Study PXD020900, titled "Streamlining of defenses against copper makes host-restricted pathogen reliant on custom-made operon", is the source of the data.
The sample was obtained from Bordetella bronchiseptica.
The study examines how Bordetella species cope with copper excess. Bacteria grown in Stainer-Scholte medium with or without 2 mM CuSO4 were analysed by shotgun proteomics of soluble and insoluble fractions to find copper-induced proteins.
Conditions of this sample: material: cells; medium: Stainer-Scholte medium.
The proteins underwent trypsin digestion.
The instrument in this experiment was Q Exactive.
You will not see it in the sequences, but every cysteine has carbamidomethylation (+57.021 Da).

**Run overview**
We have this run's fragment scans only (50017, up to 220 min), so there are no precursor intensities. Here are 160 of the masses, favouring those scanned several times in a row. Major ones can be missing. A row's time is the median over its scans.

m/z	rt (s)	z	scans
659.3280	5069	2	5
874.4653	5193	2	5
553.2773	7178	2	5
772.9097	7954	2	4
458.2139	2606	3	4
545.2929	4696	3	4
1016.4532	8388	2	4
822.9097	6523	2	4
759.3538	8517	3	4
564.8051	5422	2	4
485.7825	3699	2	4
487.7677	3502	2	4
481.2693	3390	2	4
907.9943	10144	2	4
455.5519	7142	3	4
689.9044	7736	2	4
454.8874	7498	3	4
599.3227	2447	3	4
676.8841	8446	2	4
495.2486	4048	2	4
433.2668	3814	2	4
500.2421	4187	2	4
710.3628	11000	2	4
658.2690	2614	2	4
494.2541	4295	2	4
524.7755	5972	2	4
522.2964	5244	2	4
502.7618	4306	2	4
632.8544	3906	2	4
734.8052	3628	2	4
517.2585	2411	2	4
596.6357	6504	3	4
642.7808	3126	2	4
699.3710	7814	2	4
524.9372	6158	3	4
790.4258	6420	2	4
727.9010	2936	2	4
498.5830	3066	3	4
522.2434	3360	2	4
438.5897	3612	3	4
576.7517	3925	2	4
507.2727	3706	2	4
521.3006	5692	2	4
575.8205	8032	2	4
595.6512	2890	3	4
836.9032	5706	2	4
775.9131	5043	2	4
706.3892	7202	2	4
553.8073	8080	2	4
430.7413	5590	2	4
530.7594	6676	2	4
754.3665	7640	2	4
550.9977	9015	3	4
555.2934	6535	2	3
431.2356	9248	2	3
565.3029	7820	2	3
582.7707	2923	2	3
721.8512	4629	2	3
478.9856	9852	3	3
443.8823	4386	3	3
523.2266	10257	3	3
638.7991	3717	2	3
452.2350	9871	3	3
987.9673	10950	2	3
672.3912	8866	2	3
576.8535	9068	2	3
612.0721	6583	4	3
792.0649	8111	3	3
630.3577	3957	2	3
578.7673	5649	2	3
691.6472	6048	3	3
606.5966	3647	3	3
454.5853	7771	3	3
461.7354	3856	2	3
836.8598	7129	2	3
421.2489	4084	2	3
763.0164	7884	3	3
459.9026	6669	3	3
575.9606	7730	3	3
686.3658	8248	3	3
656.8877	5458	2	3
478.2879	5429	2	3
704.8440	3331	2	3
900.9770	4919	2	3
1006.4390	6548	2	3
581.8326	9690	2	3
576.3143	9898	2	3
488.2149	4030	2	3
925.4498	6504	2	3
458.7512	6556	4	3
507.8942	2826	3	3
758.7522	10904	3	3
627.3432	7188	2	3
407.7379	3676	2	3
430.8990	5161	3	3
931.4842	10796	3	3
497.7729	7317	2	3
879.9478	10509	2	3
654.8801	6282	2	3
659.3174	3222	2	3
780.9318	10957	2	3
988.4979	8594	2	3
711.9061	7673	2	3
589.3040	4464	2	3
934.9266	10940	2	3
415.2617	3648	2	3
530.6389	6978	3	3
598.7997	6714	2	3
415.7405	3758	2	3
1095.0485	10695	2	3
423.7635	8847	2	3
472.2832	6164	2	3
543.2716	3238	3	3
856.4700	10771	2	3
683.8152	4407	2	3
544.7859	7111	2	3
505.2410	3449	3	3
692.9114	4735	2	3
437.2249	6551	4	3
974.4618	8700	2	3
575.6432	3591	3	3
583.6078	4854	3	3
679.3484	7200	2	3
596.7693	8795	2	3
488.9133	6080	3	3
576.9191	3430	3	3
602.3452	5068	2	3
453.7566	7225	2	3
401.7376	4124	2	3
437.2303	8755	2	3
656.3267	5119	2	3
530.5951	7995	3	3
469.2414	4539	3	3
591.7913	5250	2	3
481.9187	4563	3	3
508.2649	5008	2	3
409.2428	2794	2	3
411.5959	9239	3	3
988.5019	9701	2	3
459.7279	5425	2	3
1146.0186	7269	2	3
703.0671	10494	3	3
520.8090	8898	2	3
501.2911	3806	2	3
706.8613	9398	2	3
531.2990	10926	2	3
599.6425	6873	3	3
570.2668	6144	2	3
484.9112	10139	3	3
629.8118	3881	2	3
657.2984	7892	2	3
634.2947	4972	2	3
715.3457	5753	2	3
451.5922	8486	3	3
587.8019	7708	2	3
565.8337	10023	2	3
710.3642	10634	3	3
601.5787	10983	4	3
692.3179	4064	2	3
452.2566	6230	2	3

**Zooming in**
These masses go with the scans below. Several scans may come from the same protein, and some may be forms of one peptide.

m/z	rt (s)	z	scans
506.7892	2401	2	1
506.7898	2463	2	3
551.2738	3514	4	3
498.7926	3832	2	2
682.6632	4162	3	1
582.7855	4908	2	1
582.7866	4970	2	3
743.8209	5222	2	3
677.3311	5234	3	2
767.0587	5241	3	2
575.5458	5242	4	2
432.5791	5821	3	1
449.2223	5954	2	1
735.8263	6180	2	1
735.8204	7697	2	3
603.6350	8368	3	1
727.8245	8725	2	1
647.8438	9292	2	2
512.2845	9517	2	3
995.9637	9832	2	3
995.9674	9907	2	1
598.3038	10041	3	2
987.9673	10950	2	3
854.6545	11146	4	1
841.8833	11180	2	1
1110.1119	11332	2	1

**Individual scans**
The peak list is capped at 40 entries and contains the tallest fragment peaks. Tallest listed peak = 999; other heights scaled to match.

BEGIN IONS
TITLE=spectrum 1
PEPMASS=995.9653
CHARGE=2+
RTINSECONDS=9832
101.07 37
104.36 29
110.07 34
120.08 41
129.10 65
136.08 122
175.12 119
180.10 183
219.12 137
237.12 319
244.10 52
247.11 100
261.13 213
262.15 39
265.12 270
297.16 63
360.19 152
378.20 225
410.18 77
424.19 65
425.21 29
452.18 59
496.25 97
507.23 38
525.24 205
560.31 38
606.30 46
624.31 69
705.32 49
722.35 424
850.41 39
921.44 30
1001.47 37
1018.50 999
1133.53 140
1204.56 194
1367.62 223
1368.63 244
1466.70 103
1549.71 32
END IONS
Suggested sequence: TYLM(ox)VYADPAQPEAYSR
Probability: 0.99
Next best: -
Protein: Anthranilate synthase component 1 (trpE, A0A0R4J6A4)
Ions assigned:
* 1018.50 = y9+
* 722.35 = y6+
* 237.12 = a2+
* 265.12 = b2+
* 1368.63 = y12+ iso1
* 378.20 = b3+
* 1367.62 = y12+
* 261.13 = int(LM(ox))
* 525.24 = b4+
* 1204.56 = y11+
* 360.19 = b3-H2O+
* 1133.53 = y10+
* 136.08 = immonium Y
* 175.12 = y1+
* 1466.70 = y13+
* 247.11 = b2-H2O+
* 496.25 = y4+
* 410.18 = int(M(ox)VY)
* 624.31 = b5+
* 424.19 = int(YLM(ox))
* 297.16 = int(PAQ)
* 705.32 = y6-NH3+
* 606.30 = b5-H2O+
* 262.15 = y2+
* 850.41 = y7+
* 507.23 = b4-H2O+
* 560.31 = b5-CH4SO+
* 1001.47 = y9-NH3+
* 101.07 = immonium Q
* 921.44 = y8+
* 425.21 = y3+

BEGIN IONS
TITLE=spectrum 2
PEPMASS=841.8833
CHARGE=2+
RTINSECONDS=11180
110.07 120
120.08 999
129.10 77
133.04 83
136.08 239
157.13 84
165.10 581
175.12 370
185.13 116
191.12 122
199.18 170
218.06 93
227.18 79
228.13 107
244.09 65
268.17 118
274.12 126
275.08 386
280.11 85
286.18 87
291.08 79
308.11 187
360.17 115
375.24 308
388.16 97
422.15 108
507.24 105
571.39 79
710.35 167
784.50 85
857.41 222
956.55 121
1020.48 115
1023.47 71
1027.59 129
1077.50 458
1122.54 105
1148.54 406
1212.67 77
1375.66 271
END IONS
Suggested sequence: FCGGLAGYFGYDTVR
Probability: 0.99
Next best: -
Protein: Anthranilate synthase component 1 (trpE, A0A0R4J6A4)
Ions assigned:
* 120.08 = immonium F
* 1077.50 = y9+
* 1148.54 = y10+
* 275.08 = int(CGG)
* 175.12 = y1+
* 375.24 = y3+
* 1375.66 = y13+
* 136.08 = immonium Y
* 857.41 = y7+
* 308.11 = b2+
* 710.35 = y6+
* 185.13 = int(LA)
* 1020.48 = y8+
* 422.15 = b4+
* 228.13 = int(GGL)
* 388.16 = int(CGGL)
* 218.06 = int(CG)
* 280.11 = a2+
* 157.13 = int(LA-CO)
* 133.04 = immonium C(cam)

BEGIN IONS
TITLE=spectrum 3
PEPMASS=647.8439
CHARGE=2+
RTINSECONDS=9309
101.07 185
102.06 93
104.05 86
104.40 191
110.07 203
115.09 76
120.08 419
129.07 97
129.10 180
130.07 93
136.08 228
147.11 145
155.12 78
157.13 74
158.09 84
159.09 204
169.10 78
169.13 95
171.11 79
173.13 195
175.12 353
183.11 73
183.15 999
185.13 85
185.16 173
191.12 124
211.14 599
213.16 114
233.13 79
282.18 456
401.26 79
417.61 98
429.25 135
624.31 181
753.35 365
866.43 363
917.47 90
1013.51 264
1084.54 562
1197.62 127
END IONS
Suggested sequence: PLAFIESYQAR
Probability: 0.99
Next best: -
Protein: Anthranilate synthase component 1 (trpE, A0A0R4J6A4)
Ions assigned:
* 183.15 = a2+
* 211.14 = b2+
* 1084.54 = y9+
* 282.18 = b3+
* 120.08 = immonium F
* 753.35 = y6+
* 866.43 = y7+
* 175.12 = y1+
* 1013.51 = y8+
* 136.08 = immonium Y
* 101.07 = immonium Q
* 624.31 = y5+
* 429.25 = b4+
* 1197.62 = y10+
* 102.06 = immonium E
* 185.13 = int(LA)
* 158.09 = y1-NH3+
* 401.26 = a4+
* 157.13 = int(LA-CO)

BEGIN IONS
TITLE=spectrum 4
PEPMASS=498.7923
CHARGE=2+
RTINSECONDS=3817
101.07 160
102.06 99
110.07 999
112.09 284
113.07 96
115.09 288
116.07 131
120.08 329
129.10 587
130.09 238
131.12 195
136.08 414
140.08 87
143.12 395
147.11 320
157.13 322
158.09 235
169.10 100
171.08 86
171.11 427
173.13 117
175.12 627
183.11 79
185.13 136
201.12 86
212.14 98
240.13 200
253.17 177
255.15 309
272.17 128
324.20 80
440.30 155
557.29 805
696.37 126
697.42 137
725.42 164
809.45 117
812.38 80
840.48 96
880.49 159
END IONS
Suggested sequence: VALRPGMPR
Probability: 0.99
Next best: -
Protein: Anthranilate synthase component 1 (trpE, A0A0R4J6A4)
Ions assigned:
* 557.29 = y5+
* 175.12 = y1+
* 171.11 = b2+
* 143.12 = a2+
* 255.15 = y2-NH3+
* 112.09 = immonium R-NH3
* 158.09 = y1-NH3+
* 725.42 = b7+
* 880.49 = y8-NH3+
* 440.30 = b4+
* 697.42 = a7+
* 272.17 = y2+
* 696.37 = y6-NH3+
* 809.45 = y7-NH3+
* 212.14 = b4-NH3++

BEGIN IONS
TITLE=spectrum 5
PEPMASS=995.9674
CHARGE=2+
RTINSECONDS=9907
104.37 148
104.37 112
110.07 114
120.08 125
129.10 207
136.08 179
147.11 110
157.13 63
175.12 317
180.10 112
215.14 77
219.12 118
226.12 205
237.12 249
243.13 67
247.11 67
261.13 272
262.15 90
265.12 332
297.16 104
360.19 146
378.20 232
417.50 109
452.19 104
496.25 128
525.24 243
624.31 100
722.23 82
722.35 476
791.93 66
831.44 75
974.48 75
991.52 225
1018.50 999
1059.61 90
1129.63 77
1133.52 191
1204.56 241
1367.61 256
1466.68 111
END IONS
The same precursor as scan 1. The peaks in common include that scan's y2+, y4+, y6+, y9+, y10+, y11+, y12+ and y13+.
Suggested sequence: TYLM(ox)VYADPAQPEAYSR
Probability: 0.99
Next best: -
Protein: Anthranilate synthase component 1 (trpE, A0A0R4J6A4)
Ions assigned:
* 1018.50 = y9+
* 722.35 = y6+
* 265.12 = b2+
* 175.12 = y1+
* 261.13 = int(LM(ox))
* 1367.61 = y12+
* 237.12 = a2+
* 525.24 = b4+
* 1204.56 = y11+
* 378.20 = b3+
* 226.12 = int(QP)
* 1133.52 = y10+
* 136.08 = immonium Y
* 360.19 = b3-H2O+
* 496.25 = y4+
* 1466.68 = y13+
* 297.16 = int(PAQ)
* 624.31 = b5+
* 262.15 = y2+
* 247.11 = b2-H2O+

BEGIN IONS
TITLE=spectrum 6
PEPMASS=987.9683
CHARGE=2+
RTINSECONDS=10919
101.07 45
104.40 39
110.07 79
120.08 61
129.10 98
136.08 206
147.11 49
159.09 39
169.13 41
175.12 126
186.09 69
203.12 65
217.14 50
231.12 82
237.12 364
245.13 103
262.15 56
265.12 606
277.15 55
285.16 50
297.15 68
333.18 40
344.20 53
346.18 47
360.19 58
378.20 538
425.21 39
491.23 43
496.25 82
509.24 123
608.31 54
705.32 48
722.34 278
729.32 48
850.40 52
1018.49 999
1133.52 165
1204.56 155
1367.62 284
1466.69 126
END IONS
Compared with scan 1, the neutral mass is about 15.99 Da lighter. Recurring here: scan 1's y4+, y6+, y7+, y9+, y10+, y11+, y12+ and y13+. Shifted by that mass: scan 1's b4+ to 509.24, b5+ to 608.31.
Suggested sequence: TYLMVYADPAQPEAYSR
Probability: 0.99
Next best: -
Protein: Anthranilate synthase component 1 (trpE, A0A0R4J6A4)
Ions assigned:
* 1018.49 = y9+
* 265.12 = b2+
* 378.20 = b3+
* 237.12 = a2+
* 1367.62 = y12+
* 722.34 = y6+
* 136.08 = immonium Y
* 1133.52 = y10+
* 1204.56 = y11+
* 175.12 = y1+
* 1466.69 = y13+
* 509.24 = b4+
* 245.13 = int(LM)
* 496.25 = y4+
* 231.12 = int(MV)
* 297.15 = int(PAQ)
* 203.12 = int(MV-CO)
* 360.19 = b3-H2O+
* 262.15 = y2+
* 277.15 = int(YL)
* 608.31 = b5+
* 344.20 = int(LMV)
* 850.40 = y7+
* 217.14 = int(LM-CO)
* 705.32 = y6-NH3+
* 101.07 = immonium Q
* 491.23 = b4-H2O+
* 425.21 = y3+

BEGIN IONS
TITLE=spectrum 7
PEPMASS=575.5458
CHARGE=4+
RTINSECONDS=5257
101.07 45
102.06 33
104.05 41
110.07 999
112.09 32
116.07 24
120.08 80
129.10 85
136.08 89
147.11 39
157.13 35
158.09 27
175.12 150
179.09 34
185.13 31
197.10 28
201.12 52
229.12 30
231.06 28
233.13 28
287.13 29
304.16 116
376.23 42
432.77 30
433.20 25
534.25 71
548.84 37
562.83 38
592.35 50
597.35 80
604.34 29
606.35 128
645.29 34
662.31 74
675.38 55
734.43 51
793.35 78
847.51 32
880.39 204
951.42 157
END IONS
Suggested sequence: LRRPVEIPYSHASMQTEER
Probability: 0.99
Next best: -
Protein: Anthranilate synthase component 1 (trpE, A0A0R4J6A4)
Ions assigned:
* 110.07 = immonium H
* 880.39 = y7+
* 951.42 = y8+
* 175.12 = y1+
* 606.35 = b10++
* 304.16 = y2+
* 136.08 = immonium Y
* 597.35 = b10-H2O++
* 793.35 = y6+
* 662.31 = y5+
* 534.25 = y4+
* 201.12 = int(VE-CO)
* 734.43 = b6-NH3+
* 101.07 = immonium Q
* 376.23 = b6++
* 104.05 = immonium M
* 562.83 = b9++
* 645.29 = y5-NH3+
* 102.06 = immonium E
* 847.51 = b7-NH3+
* 112.09 = immonium R-NH3
* 229.12 = int(VE)
* 432.77 = b7++
* 287.13 = y2-NH3+
* 158.09 = y1-NH3+
* 433.20 = y3+

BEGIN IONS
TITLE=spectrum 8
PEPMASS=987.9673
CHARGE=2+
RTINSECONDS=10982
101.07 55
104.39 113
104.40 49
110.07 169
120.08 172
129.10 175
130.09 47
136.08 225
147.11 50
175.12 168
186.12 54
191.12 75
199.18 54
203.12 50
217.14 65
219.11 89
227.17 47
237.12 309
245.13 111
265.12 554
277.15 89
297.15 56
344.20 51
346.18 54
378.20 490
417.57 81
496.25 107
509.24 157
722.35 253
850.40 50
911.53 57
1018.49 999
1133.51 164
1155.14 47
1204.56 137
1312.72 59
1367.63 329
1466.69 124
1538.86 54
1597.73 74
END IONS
Same precursor as scan 6. Shared peaks include scan 6's y4+, y6+, y7+, y9+, y10+, y11+, y12+ and y13+.
Suggested sequence: TYLMVYADPAQPEAYSR
Probability: 0.99
Next best: -
Protein: Anthranilate synthase component 1 (trpE, A0A0R4J6A4)
Ions assigned:
* 1018.49 = y9+
* 265.12 = b2+
* 378.20 = b3+
* 1367.63 = y12+
* 237.12 = a2+
* 722.35 = y6+
* 136.08 = immonium Y
* 175.12 = y1+
* 1133.51 = y10+
* 509.24 = b4+
* 1204.56 = y11+
* 1466.69 = y13+
* 245.13 = int(LM)
* 496.25 = y4+
* 277.15 = int(YL)
* 1597.73 = y14+
* 217.14 = int(LM-CO)
* 297.15 = int(PAQ)
* 101.07 = immonium Q
* 344.20 = int(LMV)
* 850.40 = y7+

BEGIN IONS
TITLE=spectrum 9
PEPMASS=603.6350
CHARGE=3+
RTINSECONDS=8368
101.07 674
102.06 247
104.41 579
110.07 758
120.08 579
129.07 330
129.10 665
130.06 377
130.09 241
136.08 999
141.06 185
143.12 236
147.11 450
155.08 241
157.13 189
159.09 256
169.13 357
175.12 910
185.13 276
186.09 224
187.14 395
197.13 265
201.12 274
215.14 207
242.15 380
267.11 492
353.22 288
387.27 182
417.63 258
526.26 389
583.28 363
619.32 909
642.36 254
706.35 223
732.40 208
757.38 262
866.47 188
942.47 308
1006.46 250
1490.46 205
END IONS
Suggested sequence: HEPALALAGGADGM(ox)DLVR
Probability: 0.90
Next best: -
Protein: Ribosomal protein uL3 glutamine methyltransferase (prmB, A0ABR4RCS2)
Ions assigned:
* 175.12 = y1+
* 619.32 = b6+
* 110.07 = immonium H
* 267.11 = b2+
* 242.15 = int(LAG)
* 942.47 = y10-CH4SO+
* 353.22 = int(PALA)
* 642.36 = y6-CH4SO+
* 1006.46 = y10+
* 102.06 = immonium E
* 186.09 = int(AGG)
* 706.35 = y6+
* 732.40 = b7+
* 387.27 = y3+

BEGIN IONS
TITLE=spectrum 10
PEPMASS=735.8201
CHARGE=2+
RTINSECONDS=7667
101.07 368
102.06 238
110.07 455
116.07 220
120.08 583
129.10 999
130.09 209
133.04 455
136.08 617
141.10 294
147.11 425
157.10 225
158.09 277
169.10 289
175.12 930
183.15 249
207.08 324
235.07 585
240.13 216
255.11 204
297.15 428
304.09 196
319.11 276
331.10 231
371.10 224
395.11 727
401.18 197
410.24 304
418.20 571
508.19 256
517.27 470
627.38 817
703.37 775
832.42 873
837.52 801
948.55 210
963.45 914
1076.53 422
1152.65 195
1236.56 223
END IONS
Suggested sequence: M(ox)SCLMESVVGGER
Probability: 0.99
Next best: -
Protein: Anthranilate synthase component 1 (trpE, A0A0R4J6A4)
Ions assigned:
* 129.10 = int(VG-CO)
* 175.12 = y1+
* 963.45 = y9+
* 832.42 = y8+
* 703.37 = y7+
* 395.11 = b3+
* 235.07 = b2+
* 418.20 = y4+
* 517.27 = y5+
* 133.04 = immonium C(cam)
* 1076.53 = y10+
* 207.08 = a2+
* 158.09 = y1-NH3+
* 508.19 = b4+
* 102.06 = immonium E
* 331.10 = b3-CH4SO+
* 157.10 = int(VG)
* 1236.56 = y11+
* 401.18 = y4-NH3+

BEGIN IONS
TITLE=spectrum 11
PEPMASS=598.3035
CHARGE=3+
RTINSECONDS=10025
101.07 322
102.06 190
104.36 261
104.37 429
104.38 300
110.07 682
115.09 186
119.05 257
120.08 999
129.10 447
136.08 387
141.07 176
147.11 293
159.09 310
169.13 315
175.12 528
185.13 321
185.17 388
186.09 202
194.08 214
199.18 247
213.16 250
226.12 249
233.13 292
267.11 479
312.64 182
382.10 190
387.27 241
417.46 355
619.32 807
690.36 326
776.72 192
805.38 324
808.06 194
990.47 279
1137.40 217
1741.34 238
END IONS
Compared with scan 9, this peptide measures about 15.99 Da lighter. Shared peaks include that scan's b2+, b6+, y1+ and y3+. Shifted by that mass: that scan's y6+ to 690.36, y10+ to 990.47.
Suggested sequence: HEPALALAGGADGMDLVR
Probability: 0.90
Next best: -
Protein: Ribosomal protein uL3 glutamine methyltransferase (prmB, A0ABR4RCS2)
Ions assigned:
* 619.32 = b6+
* 110.07 = immonium H
* 175.12 = y1+
* 267.11 = b2+
* 690.36 = y6+
* 805.38 = y7+
* 990.47 = y10+
* 387.27 = y3+
* 186.09 = int(AGG)
* 102.06 = immonium E

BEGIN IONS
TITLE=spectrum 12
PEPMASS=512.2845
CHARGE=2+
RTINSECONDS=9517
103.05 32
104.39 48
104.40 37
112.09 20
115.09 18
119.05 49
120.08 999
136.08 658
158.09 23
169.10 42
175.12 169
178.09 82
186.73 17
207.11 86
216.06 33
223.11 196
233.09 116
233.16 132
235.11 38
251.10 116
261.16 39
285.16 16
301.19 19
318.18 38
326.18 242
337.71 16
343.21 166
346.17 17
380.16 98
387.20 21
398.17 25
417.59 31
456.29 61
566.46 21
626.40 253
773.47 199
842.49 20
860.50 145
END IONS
Suggested sequence: YSFIGLPAR
Probability: 0.99
Next best: -
Protein: Anthranilate synthase component 1 (trpE, A0A0R4J6A4)
Ions assigned:
* 120.08 = immonium F
* 136.08 = immonium Y
* 626.40 = y6+
* 326.18 = y3-NH3+
* 773.47 = y7+
* 223.11 = a2+
* 175.12 = y1+
* 343.21 = y3+
* 860.50 = y8+
* 233.16 = int(FI-CO)
* 251.10 = b2+
* 233.09 = b2-H2O+
* 380.16 = b3-H2O+
* 207.11 = int(SF-CO)
* 456.29 = y4+
* 169.10 = int(PA)
* 261.16 = int(FI)
* 235.11 = int(SF)
* 318.18 = int(FIG)
* 398.17 = b3+
* 158.09 = y1-NH3+
* 842.49 = y8-H2O+
* 112.09 = immonium R-NH3

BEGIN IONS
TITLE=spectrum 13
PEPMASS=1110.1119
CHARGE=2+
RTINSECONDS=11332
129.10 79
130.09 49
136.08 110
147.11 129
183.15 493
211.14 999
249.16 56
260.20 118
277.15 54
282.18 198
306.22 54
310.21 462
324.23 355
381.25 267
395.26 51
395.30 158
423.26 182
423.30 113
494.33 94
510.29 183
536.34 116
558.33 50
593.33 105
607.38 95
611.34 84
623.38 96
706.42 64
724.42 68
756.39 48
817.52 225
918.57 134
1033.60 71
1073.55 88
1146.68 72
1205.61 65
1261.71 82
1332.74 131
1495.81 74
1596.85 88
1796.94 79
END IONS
Suggested sequence: IPLVAETYADLDTPLAIYLK
Probability: 0.99
Next best: -
Protein: Anthranilate synthase component 1 (trpE, A0A0R4J6A4)
Ions assigned:
* 211.14 = b2+
* 183.15 = a2+
* 310.21 = int(PLV)
* 324.23 = b3+
* 381.25 = int(PLVA)
* 817.52 = y7+
* 282.18 = int(PLA)
* 510.29 = int(PLVAE)
* 423.26 = y3+
* 395.30 = a4+
* 918.57 = y8+
* 1332.74 = y12+
* 147.11 = y1+
* 260.20 = y2+
* 536.34 = y4+
* 423.30 = b4+
* 136.08 = immonium Y
* 623.38 = b6+
* 607.38 = y5+
* 494.33 = b5+
* 1596.85 = y14+
* 1073.55 = b10+
* 611.34 = int(PLVAET)
* 1261.71 = y11+
* 129.10 = y1-H2O+
* 1495.81 = y13+
* 1146.68 = y10+
* 1033.60 = y9+
* 724.42 = b7+
* 706.42 = b7-H2O+
* 249.16 = int(IY-CO)
* 306.22 = b3-H2O+
* 277.15 = int(IY)
* 395.26 = int(PLAI)
* 558.33 = int(PLAIY)
* 130.09 = y1-NH3+

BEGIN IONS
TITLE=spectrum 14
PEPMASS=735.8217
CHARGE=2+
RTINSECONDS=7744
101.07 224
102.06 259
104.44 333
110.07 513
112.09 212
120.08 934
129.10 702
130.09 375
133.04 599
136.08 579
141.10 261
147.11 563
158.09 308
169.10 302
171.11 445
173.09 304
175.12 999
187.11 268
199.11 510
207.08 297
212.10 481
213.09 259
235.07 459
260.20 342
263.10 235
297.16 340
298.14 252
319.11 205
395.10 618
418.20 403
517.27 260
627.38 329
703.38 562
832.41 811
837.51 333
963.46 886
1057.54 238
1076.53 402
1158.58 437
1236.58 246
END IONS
The same precursor as scan 10. The peaks in common include scan 10's y1+, y4+, y5+, y7+, y8+, y9+, y10+ and y11+.
Suggested sequence: M(ox)SCLMESVVGGER
Probability: 0.99
Next best: -
Protein: Anthranilate synthase component 1 (trpE, A0A0R4J6A4)
Ions assigned:
* 175.12 = y1+
* 963.46 = y9+
* 832.41 = y8+
* 395.10 = b3+
* 133.04 = immonium C(cam)
* 703.38 = y7+
* 235.07 = b2+
* 418.20 = y4+
* 1076.53 = y10+
* 158.09 = y1-NH3+
* 207.08 = a2+
* 517.27 = y5+
* 102.06 = immonium E
* 1236.58 = y11+
* 112.09 = immonium R-NH3

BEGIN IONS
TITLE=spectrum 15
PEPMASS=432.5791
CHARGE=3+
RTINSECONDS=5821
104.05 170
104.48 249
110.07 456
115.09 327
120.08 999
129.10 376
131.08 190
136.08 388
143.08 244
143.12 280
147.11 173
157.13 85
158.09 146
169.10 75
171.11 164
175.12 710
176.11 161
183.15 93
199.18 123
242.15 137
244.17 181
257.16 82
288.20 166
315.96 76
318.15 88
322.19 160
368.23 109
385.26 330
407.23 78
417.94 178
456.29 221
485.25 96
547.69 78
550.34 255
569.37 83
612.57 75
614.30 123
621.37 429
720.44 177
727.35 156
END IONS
Suggested sequence: LAHYNAGLAPLR
Probability: 0.99
Next best: -
Protein: Cobalamin adenosyltransferase (BB0176, A0A0H3LHS1)
Ions assigned:
* 175.12 = y1+
* 110.07 = immonium H
* 136.08 = immonium Y
* 385.26 = y3+
* 456.29 = y4+
* 288.20 = y2+
* 322.19 = b3+
* 727.35 = b7+
* 158.09 = y1-NH3+
* 242.15 = int(AGL)
* 368.23 = y3-NH3+
* 485.25 = b4+
* 157.13 = a2+
* 569.37 = y5+

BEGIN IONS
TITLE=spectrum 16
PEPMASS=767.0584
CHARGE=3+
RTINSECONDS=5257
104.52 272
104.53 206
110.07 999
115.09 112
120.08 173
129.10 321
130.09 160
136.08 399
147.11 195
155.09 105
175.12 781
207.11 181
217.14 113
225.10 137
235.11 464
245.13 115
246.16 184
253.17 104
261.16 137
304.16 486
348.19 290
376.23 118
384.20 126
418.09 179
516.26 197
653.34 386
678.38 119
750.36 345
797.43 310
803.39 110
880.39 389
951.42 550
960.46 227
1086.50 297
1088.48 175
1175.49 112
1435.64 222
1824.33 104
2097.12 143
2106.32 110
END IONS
The same neutral mass as scan 7, at another charge and at about the same time. The peaks in common include that scan's b6++, y1+, y2+, y7+ and y8+.
Suggested sequence: LRRPVEIPYSHASMQTEER
Probability: 0.90
Next best: -
Protein: Anthranilate synthase component 1 (trpE, A0A0R4J6A4)
Ions assigned:
* 110.07 = immonium H
* 175.12 = y1+
* 951.42 = y8+
* 304.16 = y2+
* 136.08 = immonium Y
* 880.39 = y7+
* 1435.64 = y12+
* 1088.48 = y9+
* 225.10 = int(SH)
* 376.23 = b6++
* 1175.49 = y10+
* 253.17 = b2-NH3+

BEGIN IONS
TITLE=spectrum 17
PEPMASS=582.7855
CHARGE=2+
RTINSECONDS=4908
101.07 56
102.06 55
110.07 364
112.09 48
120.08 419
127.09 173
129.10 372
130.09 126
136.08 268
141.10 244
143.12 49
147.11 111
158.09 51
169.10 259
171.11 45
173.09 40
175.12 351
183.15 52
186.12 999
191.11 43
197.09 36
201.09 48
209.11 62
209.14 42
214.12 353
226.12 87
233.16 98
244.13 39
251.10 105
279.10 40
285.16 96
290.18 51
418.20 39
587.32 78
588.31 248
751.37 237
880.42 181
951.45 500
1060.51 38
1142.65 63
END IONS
Suggested sequence: NVAEYGLQDR
Probability: 0.99
Next best: -
Protein: Ribosomal protein uL3 glutamine methyltransferase (prmB, A0ABR4RCS2)
Ions assigned:
* 186.12 = a2+
* 951.45 = y8+
* 214.12 = b2+
* 175.12 = y1+
* 136.08 = immonium Y
* 588.31 = y5+
* 751.37 = y6+
* 880.42 = y7+
* 285.16 = b3+
* 101.07 = immonium Q
* 102.06 = immonium E
* 158.09 = y1-NH3+
* 143.12 = int(VA-CO)
* 112.09 = immonium R-NH3
* 201.09 = int(AE)
* 171.11 = int(VA)
* 173.09 = int(AE-CO)
* 418.20 = y3+
* 197.09 = b2-NH3+

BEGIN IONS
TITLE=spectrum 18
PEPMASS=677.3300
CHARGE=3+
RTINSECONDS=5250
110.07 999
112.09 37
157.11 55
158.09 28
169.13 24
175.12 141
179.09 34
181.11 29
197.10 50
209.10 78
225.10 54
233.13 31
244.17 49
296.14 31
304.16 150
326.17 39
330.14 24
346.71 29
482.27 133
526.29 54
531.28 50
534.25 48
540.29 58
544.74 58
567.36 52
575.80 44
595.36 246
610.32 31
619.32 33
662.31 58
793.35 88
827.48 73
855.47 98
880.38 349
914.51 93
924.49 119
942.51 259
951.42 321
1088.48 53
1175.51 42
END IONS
Relative to scan 16, this peptide measures about 269.19 Da lighter. The peaks in common include that scan's y1+, y2+, y7+, y8+, y9+ and y10+.
Suggested sequence: RPVEIPYSHASMQTEER
Probability: 0.99
Next best: -
Protein: Anthranilate synthase component 1 (trpE, A0A0R4J6A4)
Ions assigned:
* 110.07 = immonium H
* 880.38 = y7+
* 951.42 = y8+
* 942.51 = b8+
* 595.36 = b5+
* 304.16 = y2+
* 175.12 = y1+
* 482.27 = b4+
* 924.49 = b8-H2O+
* 855.47 = b7+
* 914.51 = a8+
* 793.35 = y6+
* 209.10 = int(HA)
* 827.48 = a7+
* 540.29 = b9++
* 662.31 = y5+
* 544.74 = y9++
* 157.11 = y1-H2O+
* 225.10 = int(SH)
* 1088.48 = y9+
* 567.36 = a5+
* 197.10 = int(SH-CO)
* 531.28 = b9-H2O++
* 534.25 = y4+
* 575.80 = b10++
* 1175.51 = y10+
* 326.17 = int(PVE)
* 112.09 = immonium R-NH3
* 619.32 = b11++
* 610.32 = b11-H2O++
* 233.13 = b4-NH3++
* 296.14 = int(SHA)
* 181.11 = int(HA-CO)
* 346.71 = b6++
* 158.09 = y1-NH3+

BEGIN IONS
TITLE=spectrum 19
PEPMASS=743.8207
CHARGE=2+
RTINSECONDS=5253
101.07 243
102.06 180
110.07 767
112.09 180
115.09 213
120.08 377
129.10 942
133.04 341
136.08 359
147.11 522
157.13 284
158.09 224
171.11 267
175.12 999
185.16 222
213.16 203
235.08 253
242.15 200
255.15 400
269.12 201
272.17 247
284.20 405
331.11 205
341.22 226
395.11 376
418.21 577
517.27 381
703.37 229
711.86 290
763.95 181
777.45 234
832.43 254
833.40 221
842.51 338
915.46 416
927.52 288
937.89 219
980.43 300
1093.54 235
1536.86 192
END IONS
Compared with scan 14, the neutral mass is about 16.00 Da heavier. Shared peaks include that scan's b2+, b3+, y1+, y4+, y5+, y7+ and y8+.
Suggested sequence: M(ox)SCLM(ox)ESVVGGER
Probability: 0.99
Next best: -
Protein: Anthranilate synthase component 1 (trpE, A0A0R4J6A4)
Ions assigned:
* 175.12 = y1+
* 418.21 = y4+
* 915.46 = y9-CH4SO+
* 517.27 = y5+
* 395.11 = b3+
* 133.04 = immonium C(cam)
* 832.43 = y8+
* 235.08 = b2+
* 703.37 = y7+
* 158.09 = y1-NH3+
* 331.11 = b3-CH4SO+
* 102.06 = immonium E
* 112.09 = immonium R-NH3

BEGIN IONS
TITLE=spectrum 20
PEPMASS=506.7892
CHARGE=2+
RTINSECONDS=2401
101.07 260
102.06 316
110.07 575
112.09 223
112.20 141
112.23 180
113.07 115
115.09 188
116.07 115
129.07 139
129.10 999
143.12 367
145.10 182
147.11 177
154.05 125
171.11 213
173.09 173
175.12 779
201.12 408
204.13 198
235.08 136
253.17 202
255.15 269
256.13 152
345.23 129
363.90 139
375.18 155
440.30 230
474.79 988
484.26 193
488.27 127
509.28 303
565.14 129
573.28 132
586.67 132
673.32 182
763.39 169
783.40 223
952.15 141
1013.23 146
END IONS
Against scan 4, this peptide measures about 15.99 Da heavier. Recurring here: that scan's b2+, b4+ and y1+. Shifted by that mass: that scan's y5+ to 573.28.
Suggested sequence: VALRPGM(ox)PR
Probability: 0.90
Next best: -
Protein: Anthranilate synthase component 1 (trpE, A0A0R4J6A4)
Ions assigned:
* 474.79 = parent-CH4SO++
* 175.12 = y1+
* 143.12 = a2+
* 509.28 = y5-CH4SO+
* 255.15 = y2-NH3+
* 440.30 = b4+
* 112.09 = immonium R-NH3
* 171.11 = b2+
* 573.28 = y5+

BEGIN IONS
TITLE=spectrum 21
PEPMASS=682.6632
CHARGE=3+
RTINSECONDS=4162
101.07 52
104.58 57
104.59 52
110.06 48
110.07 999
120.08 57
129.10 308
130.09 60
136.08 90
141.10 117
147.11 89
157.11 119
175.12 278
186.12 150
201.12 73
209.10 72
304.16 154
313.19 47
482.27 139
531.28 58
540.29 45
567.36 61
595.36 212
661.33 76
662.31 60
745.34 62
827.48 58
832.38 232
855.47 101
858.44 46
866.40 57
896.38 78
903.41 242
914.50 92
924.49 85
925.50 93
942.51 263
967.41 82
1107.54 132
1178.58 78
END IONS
Against scan 18, this peptide measures about 16.00 Da heavier. Shared peaks include that scan's b4+, b5+, b7+, b8+, b9++, y1+, y2+ and y5+. Moved by the same mass: scan 18's y7+ to 896.38, y8+ to 967.41.
Suggested sequence: RPVEIPYSHASM(ox)QTEER
Probability: 0.99
Next best: -
Protein: Anthranilate synthase component 1 (trpE, A0A0R4J6A4)
Ions assigned:
* 110.07 = immonium H
* 175.12 = y1+
* 942.51 = b8+
* 832.38 = y7-CH4SO+
* 595.36 = b5+
* 304.16 = y2+
* 482.27 = b4+
* 157.11 = y1-H2O+
* 855.47 = b7+
* 925.50 = b8-H2O+ iso1
* 136.08 = immonium Y
* 924.49 = b8-H2O+
* 967.41 = y8+
* 896.38 = y7+
* 661.33 = parent-CH4SO+++
* 209.10 = int(HA)
* 745.34 = y6-CH4SO+
* 567.36 = a5+
* 662.31 = y5+
* 531.28 = b9-H2O++
* 827.48 = a7+
* 101.07 = immonium Q
* 540.29 = b9++

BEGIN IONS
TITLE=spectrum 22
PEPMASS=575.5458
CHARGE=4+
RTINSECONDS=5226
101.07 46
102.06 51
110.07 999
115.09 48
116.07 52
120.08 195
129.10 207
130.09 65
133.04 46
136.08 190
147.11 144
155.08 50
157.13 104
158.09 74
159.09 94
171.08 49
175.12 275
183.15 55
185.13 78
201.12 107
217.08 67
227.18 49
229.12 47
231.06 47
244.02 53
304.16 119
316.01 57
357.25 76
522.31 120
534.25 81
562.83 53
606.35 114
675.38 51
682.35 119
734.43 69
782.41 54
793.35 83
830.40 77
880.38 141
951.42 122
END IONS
Same precursor as scan 7. Shared peaks include scan 7's b9++, b10++, y1+, y2+, y4+, y6+, y7+ and y8+.
Suggested sequence: LRRPVEIPYSHASMQTEER
Probability: 0.90
Next best: -
Protein: Anthranilate synthase component 1 (trpE, A0A0R4J6A4)
Ions assigned:
* 110.07 = immonium H
* 175.12 = y1+
* 136.08 = immonium Y
* 880.38 = y7+
* 951.42 = y8+
* 304.16 = y2+
* 606.35 = b10++
* 201.12 = int(VE-CO)
* 793.35 = y6+
* 534.25 = y4+
* 158.09 = y1-NH3+
* 734.43 = b6-NH3+
* 562.83 = b9++
* 102.06 = immonium E
* 229.12 = int(VE)
* 101.07 = immonium Q

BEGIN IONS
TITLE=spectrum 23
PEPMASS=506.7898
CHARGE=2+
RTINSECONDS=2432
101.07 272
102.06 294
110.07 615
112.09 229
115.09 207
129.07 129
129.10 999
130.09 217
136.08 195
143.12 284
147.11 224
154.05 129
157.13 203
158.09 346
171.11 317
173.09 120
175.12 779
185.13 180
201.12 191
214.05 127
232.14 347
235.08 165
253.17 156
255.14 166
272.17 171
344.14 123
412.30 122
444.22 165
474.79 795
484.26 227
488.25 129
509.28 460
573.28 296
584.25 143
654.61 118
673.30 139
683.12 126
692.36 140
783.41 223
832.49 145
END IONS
Same precursor as scan 20. Shared peaks include scan 20's b2+, y1+ and y5+.
Suggested sequence: VALRPGM(ox)PR
Probability: 0.98
Next best: -
Protein: Anthranilate synthase component 1 (trpE, A0A0R4J6A4)
Ions assigned:
* 474.79 = parent-CH4SO++
* 175.12 = y1+
* 509.28 = y5-CH4SO+
* 158.09 = y1-NH3+
* 171.11 = b2+
* 573.28 = y5+
* 143.12 = a2+
* 112.09 = immonium R-NH3
* 272.17 = y2+
* 255.14 = y2-NH3+

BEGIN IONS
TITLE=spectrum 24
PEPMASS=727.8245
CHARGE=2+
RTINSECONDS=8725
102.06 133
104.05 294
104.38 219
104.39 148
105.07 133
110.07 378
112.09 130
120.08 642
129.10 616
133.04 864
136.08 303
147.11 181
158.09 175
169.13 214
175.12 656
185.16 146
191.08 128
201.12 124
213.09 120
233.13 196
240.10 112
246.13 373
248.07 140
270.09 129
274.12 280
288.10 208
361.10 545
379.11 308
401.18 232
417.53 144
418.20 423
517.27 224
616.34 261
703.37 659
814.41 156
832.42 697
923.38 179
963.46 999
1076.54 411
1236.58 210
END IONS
Compared with scan 10, this peptide measures about 15.99 Da lighter. The peaks in common include scan 10's y1+, y4+, y5+, y7+, y8+, y9+, y10+ and y11+. Moved by the same mass: that scan's b3+ to 379.11.
Suggested sequence: MSCLMESVVGGER
Probability: 0.99
Next best: -
Protein: Anthranilate synthase component 1 (trpE, A0A0R4J6A4)
Ions assigned:
* 963.46 = y9+
* 133.04 = immonium C(cam)
* 832.42 = y8+
* 703.37 = y7+
* 175.12 = y1+
* 361.10 = b3-H2O+
* 418.20 = y4+
* 1076.54 = y10+
* 246.13 = int(CL-CO)
* 379.11 = b3+
* 104.05 = immonium M
* 274.12 = int(CL)
* 616.34 = y6+
* 401.18 = y4-NH3+
* 517.27 = y5+
* 1236.58 = y11+
* 158.09 = y1-NH3+
* 814.41 = y8-H2O+
* 248.07 = int(SC)
* 102.06 = immonium E
* 112.09 = immonium R-NH3
* 191.08 = a2+

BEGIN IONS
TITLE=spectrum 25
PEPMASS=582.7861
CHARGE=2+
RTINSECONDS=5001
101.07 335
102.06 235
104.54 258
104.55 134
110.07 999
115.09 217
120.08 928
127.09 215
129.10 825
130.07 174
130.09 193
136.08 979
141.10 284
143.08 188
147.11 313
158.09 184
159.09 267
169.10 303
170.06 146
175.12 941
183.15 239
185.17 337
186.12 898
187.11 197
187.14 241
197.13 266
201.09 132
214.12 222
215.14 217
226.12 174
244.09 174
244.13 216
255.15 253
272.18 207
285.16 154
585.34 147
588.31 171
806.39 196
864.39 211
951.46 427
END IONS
The same precursor as scan 17, but 2 min later. Recurring here: that scan's b2+, b3+, y1+, y5+ and y8+.
Suggested sequence: NVAEYGLQDR
Probability: 0.90
Next best: -
Protein: Ribosomal protein uL3 glutamine methyltransferase (prmB, A0ABR4RCS2)
Ions assigned:
* 136.08 = immonium Y
* 175.12 = y1+
* 186.12 = a2+
* 951.46 = y8+
* 101.07 = immonium Q
* 102.06 = immonium E
* 214.12 = b2+
* 158.09 = y1-NH3+
* 588.31 = y5+
* 285.16 = b3+

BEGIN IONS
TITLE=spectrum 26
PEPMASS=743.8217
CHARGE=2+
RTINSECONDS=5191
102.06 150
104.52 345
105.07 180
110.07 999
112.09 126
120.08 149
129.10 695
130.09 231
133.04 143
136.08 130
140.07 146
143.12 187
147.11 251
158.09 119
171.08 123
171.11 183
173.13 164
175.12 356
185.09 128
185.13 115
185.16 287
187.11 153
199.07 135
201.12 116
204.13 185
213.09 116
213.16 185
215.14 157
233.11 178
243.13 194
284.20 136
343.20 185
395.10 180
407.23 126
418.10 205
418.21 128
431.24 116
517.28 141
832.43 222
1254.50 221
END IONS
The same precursor as scan 19. Shared peaks include that scan's b3+, y1+, y4+, y5+ and y8+.
Suggested sequence: M(ox)SCLM(ox)ESVVGGER
Probability: 0.90
Next best: -
Protein: Anthranilate synthase component 1 (trpE, A0A0R4J6A4)
Ions assigned:
* 175.12 = y1+
* 832.43 = y8+
* 395.10 = b3+
* 102.06 = immonium E
* 133.04 = immonium C(cam)
* 517.28 = y5+
* 418.21 = y4+
* 112.09 = immonium R-NH3
* 171.08 = b2-CH4SO+
* 158.09 = y1-NH3+

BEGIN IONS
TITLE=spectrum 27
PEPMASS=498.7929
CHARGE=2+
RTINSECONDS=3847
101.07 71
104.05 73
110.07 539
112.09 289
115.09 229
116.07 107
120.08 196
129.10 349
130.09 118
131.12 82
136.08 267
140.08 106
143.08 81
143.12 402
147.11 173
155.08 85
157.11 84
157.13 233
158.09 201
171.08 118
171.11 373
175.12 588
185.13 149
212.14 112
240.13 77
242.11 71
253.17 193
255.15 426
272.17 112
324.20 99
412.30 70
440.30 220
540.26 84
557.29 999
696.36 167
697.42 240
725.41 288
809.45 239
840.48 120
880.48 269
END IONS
Same precursor as scan 4. Shared peaks include that scan's b2+, b4+, b7+, y1+, y2+ and y5+.
Suggested sequence: VALRPGMPR
Probability: 0.99
Next best: -
Protein: Anthranilate synthase component 1 (trpE, A0A0R4J6A4)
Ions assigned:
* 557.29 = y5+
* 175.12 = y1+
* 255.15 = y2-NH3+
* 143.12 = a2+
* 171.11 = b2+
* 112.09 = immonium R-NH3
* 725.41 = b7+
* 880.48 = y8-NH3+
* 697.42 = a7+
* 809.45 = y7-NH3+
* 157.13 = int(AL-CO)
* 440.30 = b4+
* 158.09 = y1-NH3+
* 696.36 = y6-NH3+
* 185.13 = int(AL)
* 212.14 = b4-NH3++
* 272.17 = y2+
* 155.08 = int(PG)
* 540.26 = y5-NH3+
* 157.11 = y1-H2O+
* 104.05 = immonium M
* 412.30 = a4+

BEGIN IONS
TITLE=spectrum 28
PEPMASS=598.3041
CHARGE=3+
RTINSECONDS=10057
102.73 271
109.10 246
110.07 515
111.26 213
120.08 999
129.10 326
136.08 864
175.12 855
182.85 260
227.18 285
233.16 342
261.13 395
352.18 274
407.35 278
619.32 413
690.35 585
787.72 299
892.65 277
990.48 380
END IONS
Same precursor as scan 11. Recurring here: that scan's b6+, y1+, y6+ and y10+.
Suggested sequence: HEPALALAGGADGMDLVR
Probability: 0.60
Next best: another sequence or form - 0.40
Protein: Ribosomal protein uL3 glutamine methyltransferase (prmB, A0ABR4RCS2), if the peptide is right
Ions assigned:
* 175.12 = y1+
* 690.35 = y6+
* 110.07 = immonium H
* 619.32 = b6+
* 990.48 = y10+

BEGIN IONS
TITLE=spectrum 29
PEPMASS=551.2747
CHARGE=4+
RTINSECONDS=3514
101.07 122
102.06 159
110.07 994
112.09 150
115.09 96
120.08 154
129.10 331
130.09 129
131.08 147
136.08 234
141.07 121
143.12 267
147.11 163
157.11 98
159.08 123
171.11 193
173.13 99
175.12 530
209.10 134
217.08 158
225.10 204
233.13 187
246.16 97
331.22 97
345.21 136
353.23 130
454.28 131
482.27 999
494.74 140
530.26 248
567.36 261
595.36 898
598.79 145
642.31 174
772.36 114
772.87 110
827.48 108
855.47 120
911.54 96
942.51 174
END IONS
Relative to scan 21, the neutral mass is about 156.10 Da heavier. The peaks in common include that scan's b4+, b5+, b7+, b8+ and y1+.
Suggested sequence: RPVEIPYSHASM(ox)QTEERR
Probability: 0.90
Next best: -
Protein: Anthranilate synthase component 1 (trpE, A0A0R4J6A4)
Ions assigned:
* 482.27 = b4+
* 110.07 = immonium H
* 595.36 = b5+
* 175.12 = y1+
* 567.36 = a5+
* 136.08 = immonium Y
* 225.10 = int(SH)
* 233.13 = b4-NH3++
* 942.51 = b8+
* 102.06 = immonium E
* 112.09 = immonium R-NH3
* 131.08 = int(AS-CO)
* 209.10 = int(HA)
* 454.28 = a4+
* 353.23 = b3+
* 159.08 = int(AS)
* 101.07 = immonium Q
* 141.07 = int(AS-H2O)
* 855.47 = b7+
* 827.48 = a7+
* 157.11 = y1-H2O+
* 331.22 = y2+

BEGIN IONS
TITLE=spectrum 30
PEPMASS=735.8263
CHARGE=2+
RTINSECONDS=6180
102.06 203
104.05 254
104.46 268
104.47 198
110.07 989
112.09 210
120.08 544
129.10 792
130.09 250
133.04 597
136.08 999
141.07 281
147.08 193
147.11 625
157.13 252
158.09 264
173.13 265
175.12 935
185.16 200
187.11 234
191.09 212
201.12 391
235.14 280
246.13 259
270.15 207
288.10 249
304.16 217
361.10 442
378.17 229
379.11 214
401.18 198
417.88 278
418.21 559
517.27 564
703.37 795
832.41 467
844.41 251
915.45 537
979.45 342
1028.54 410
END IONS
The same precursor as scan 14, but 26 min earlier. A modification may sit on another residue here, which would move the fragments between the two sites. The peaks in common include scan 14's y1+, y4+, y5+, y7+ and y8+.
Suggested sequence: MSCLM(ox)ESVVGGER
Probability: 0.99
Next best: -
Protein: Anthranilate synthase component 1 (trpE, A0A0R4J6A4)
Ions assigned:
* 175.12 = y1+
* 703.37 = y7+
* 133.04 = immonium C(cam)
* 517.27 = y5+
* 418.21 = y4+
* 915.45 = y9-CH4SO+
* 832.41 = y8+
* 361.10 = b3-H2O+
* 1028.54 = y10-CH4SO+
* 979.45 = y9+
* 158.09 = y1-NH3+
* 104.05 = immonium M
* 304.16 = y2+
* 379.11 = b3+
* 191.09 = a2+
* 112.09 = immonium R-NH3
* 102.06 = immonium E
* 401.18 = y4-NH3+

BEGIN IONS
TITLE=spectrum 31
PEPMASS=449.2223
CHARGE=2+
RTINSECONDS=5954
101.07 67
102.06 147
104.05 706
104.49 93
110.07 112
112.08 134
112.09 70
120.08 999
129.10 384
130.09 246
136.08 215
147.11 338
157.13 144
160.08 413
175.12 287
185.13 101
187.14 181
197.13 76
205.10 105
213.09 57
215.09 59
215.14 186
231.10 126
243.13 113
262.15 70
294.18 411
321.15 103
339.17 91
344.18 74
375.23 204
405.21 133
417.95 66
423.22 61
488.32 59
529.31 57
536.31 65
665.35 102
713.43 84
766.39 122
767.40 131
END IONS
Suggested sequence: MTELEFK
Probability: 0.99
Next best: -
Protein: Anthranilate synthase component 1 (trpE, A0A0R4J6A4)
Ions assigned:
* 120.08 = immonium F
* 104.05 = immonium M
* 294.18 = y2+
* 129.10 = y1-H2O+
* 147.11 = y1+
* 130.09 = y1-NH3+
* 215.14 = int(EL-CO)
* 102.06 = immonium E
* 405.21 = y3-H2O+
* 231.10 = int(TE)
* 766.39 = y6+
* 243.13 = int(EL)
* 205.10 = a2+
* 665.35 = y5+
* 344.18 = int(TEL)
* 536.31 = y4+
* 423.22 = y3+
* 215.09 = b2-H2O+
* 213.09 = int(TE-H2O)

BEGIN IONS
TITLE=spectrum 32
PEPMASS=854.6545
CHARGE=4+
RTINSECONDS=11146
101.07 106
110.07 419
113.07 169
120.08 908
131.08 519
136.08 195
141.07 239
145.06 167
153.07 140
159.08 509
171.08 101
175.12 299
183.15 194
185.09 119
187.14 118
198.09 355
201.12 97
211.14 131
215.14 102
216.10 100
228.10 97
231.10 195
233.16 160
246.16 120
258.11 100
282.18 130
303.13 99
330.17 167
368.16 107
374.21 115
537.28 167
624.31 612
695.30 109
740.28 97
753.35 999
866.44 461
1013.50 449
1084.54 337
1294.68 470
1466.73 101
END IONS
Relative to scan 3, the neutral mass is about 2120.92 Da heavier. Shared peaks include that scan's y1+, y5+, y6+, y7+, y8+ and y9+.
Suggested sequence: ASGSTTEVLQDGHVAETHEGDPLAFIESYQAR
Probability: 0.90
Next best: -
Protein: Anthranilate synthase component 1 (trpE, A0A0R4J6A4)
Ions assigned:
* 753.35 = y6+
* 120.08 = immonium F
* 624.31 = y5+
* 131.08 = a2+
* 159.08 = b2+
* 1294.68 = y11+
* 866.44 = y7+
* 1013.50 = y8+
* 110.07 = immonium H
* 198.09 = b3-H2O+
* 1084.54 = y9+
* 175.12 = y1+
* 141.07 = b2-H2O+
* 231.10 = int(TE)
* 136.08 = immonium Y
* 183.15 = int(PL-CO)
* 145.06 = int(SG)
* 537.28 = y4+
* 330.17 = int(TEV)
* 211.14 = int(PL)
* 282.18 = int(PLA)
* 246.16 = y2+
* 374.21 = y3+
* 368.16 = int(ETH)
* 101.07 = immonium Q
* 1466.73 = y13+
* 216.10 = b3+
* 303.13 = b4+

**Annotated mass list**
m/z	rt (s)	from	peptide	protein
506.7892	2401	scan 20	VALRPGM(ox)PR	trpE
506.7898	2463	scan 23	VALRPGM(ox)PR	trpE
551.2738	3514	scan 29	RPVEIPYSHASM(ox)QTEERR	trpE
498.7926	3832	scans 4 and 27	VALRPGMPR	trpE
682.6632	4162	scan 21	RPVEIPYSHASM(ox)QTEER	trpE
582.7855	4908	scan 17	NVAEYGLQDR	prmB
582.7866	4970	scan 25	NVAEYGLQDR	prmB
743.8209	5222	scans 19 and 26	M(ox)SCLM(ox)ESVVGGER	trpE
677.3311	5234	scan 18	RPVEIPYSHASMQTEER	trpE
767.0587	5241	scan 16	LRRPVEIPYSHASMQTEER	trpE
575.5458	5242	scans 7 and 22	LRRPVEIPYSHASMQTEER	trpE
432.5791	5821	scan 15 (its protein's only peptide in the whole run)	LAHYNAGLAPLR	Cobalamin adenosyltransferase (A0A0H3LHS1) (rests on one peptide)
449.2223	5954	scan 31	MTELEFK	trpE
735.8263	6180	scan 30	MSCLM(ox)ESVVGGER	trpE
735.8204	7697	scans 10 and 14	M(ox)SCLMESVVGGER	trpE
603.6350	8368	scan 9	HEPALALAGGADGM(ox)DLVR	prmB
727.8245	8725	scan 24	MSCLMESVVGGER	trpE
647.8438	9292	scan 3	PLAFIESYQAR	trpE
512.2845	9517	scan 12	YSFIGLPAR	trpE
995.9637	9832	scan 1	TYLM(ox)VYADPAQPEAYSR	trpE
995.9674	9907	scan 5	TYLM(ox)VYADPAQPEAYSR	trpE
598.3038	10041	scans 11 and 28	HEPALALAGGADGMDLVR	prmB
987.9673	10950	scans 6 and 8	TYLMVYADPAQPEAYSR	trpE
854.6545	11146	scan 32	ASGSTTEVLQDGHVAETHEGDPLAFIESYQAR	trpE
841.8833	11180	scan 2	FCGGLAGYFGYDTVR	trpE
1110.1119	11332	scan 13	IPLVAETYADLDTPLAIYLK	trpE

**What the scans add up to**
- Scans 1, 2, 3, 4, 5, 6, 7, 8, 10, 12, 13, 14, 16, 18, 19, 20, 21, 22, 23, 24, 26, 27, 29, 30, 31 and 32: 12 peptides of Anthranilate synthase component 1 (trpE, A0A0R4J6A4). These scans cover residues 1-7, 17-36, 47-59, 63-71, 76-107, 110-133, 175-191 and 203-222 of its 506 residues.
- Scans 9, 11, 17 and 25: 2 peptides of Ribosomal protein uL3 glutamine methyltransferase (prmB, A0ABR4RCS2). These scans cover residues 173-182 and 223-240 of its 298 residues. Scan 28 may belong here too.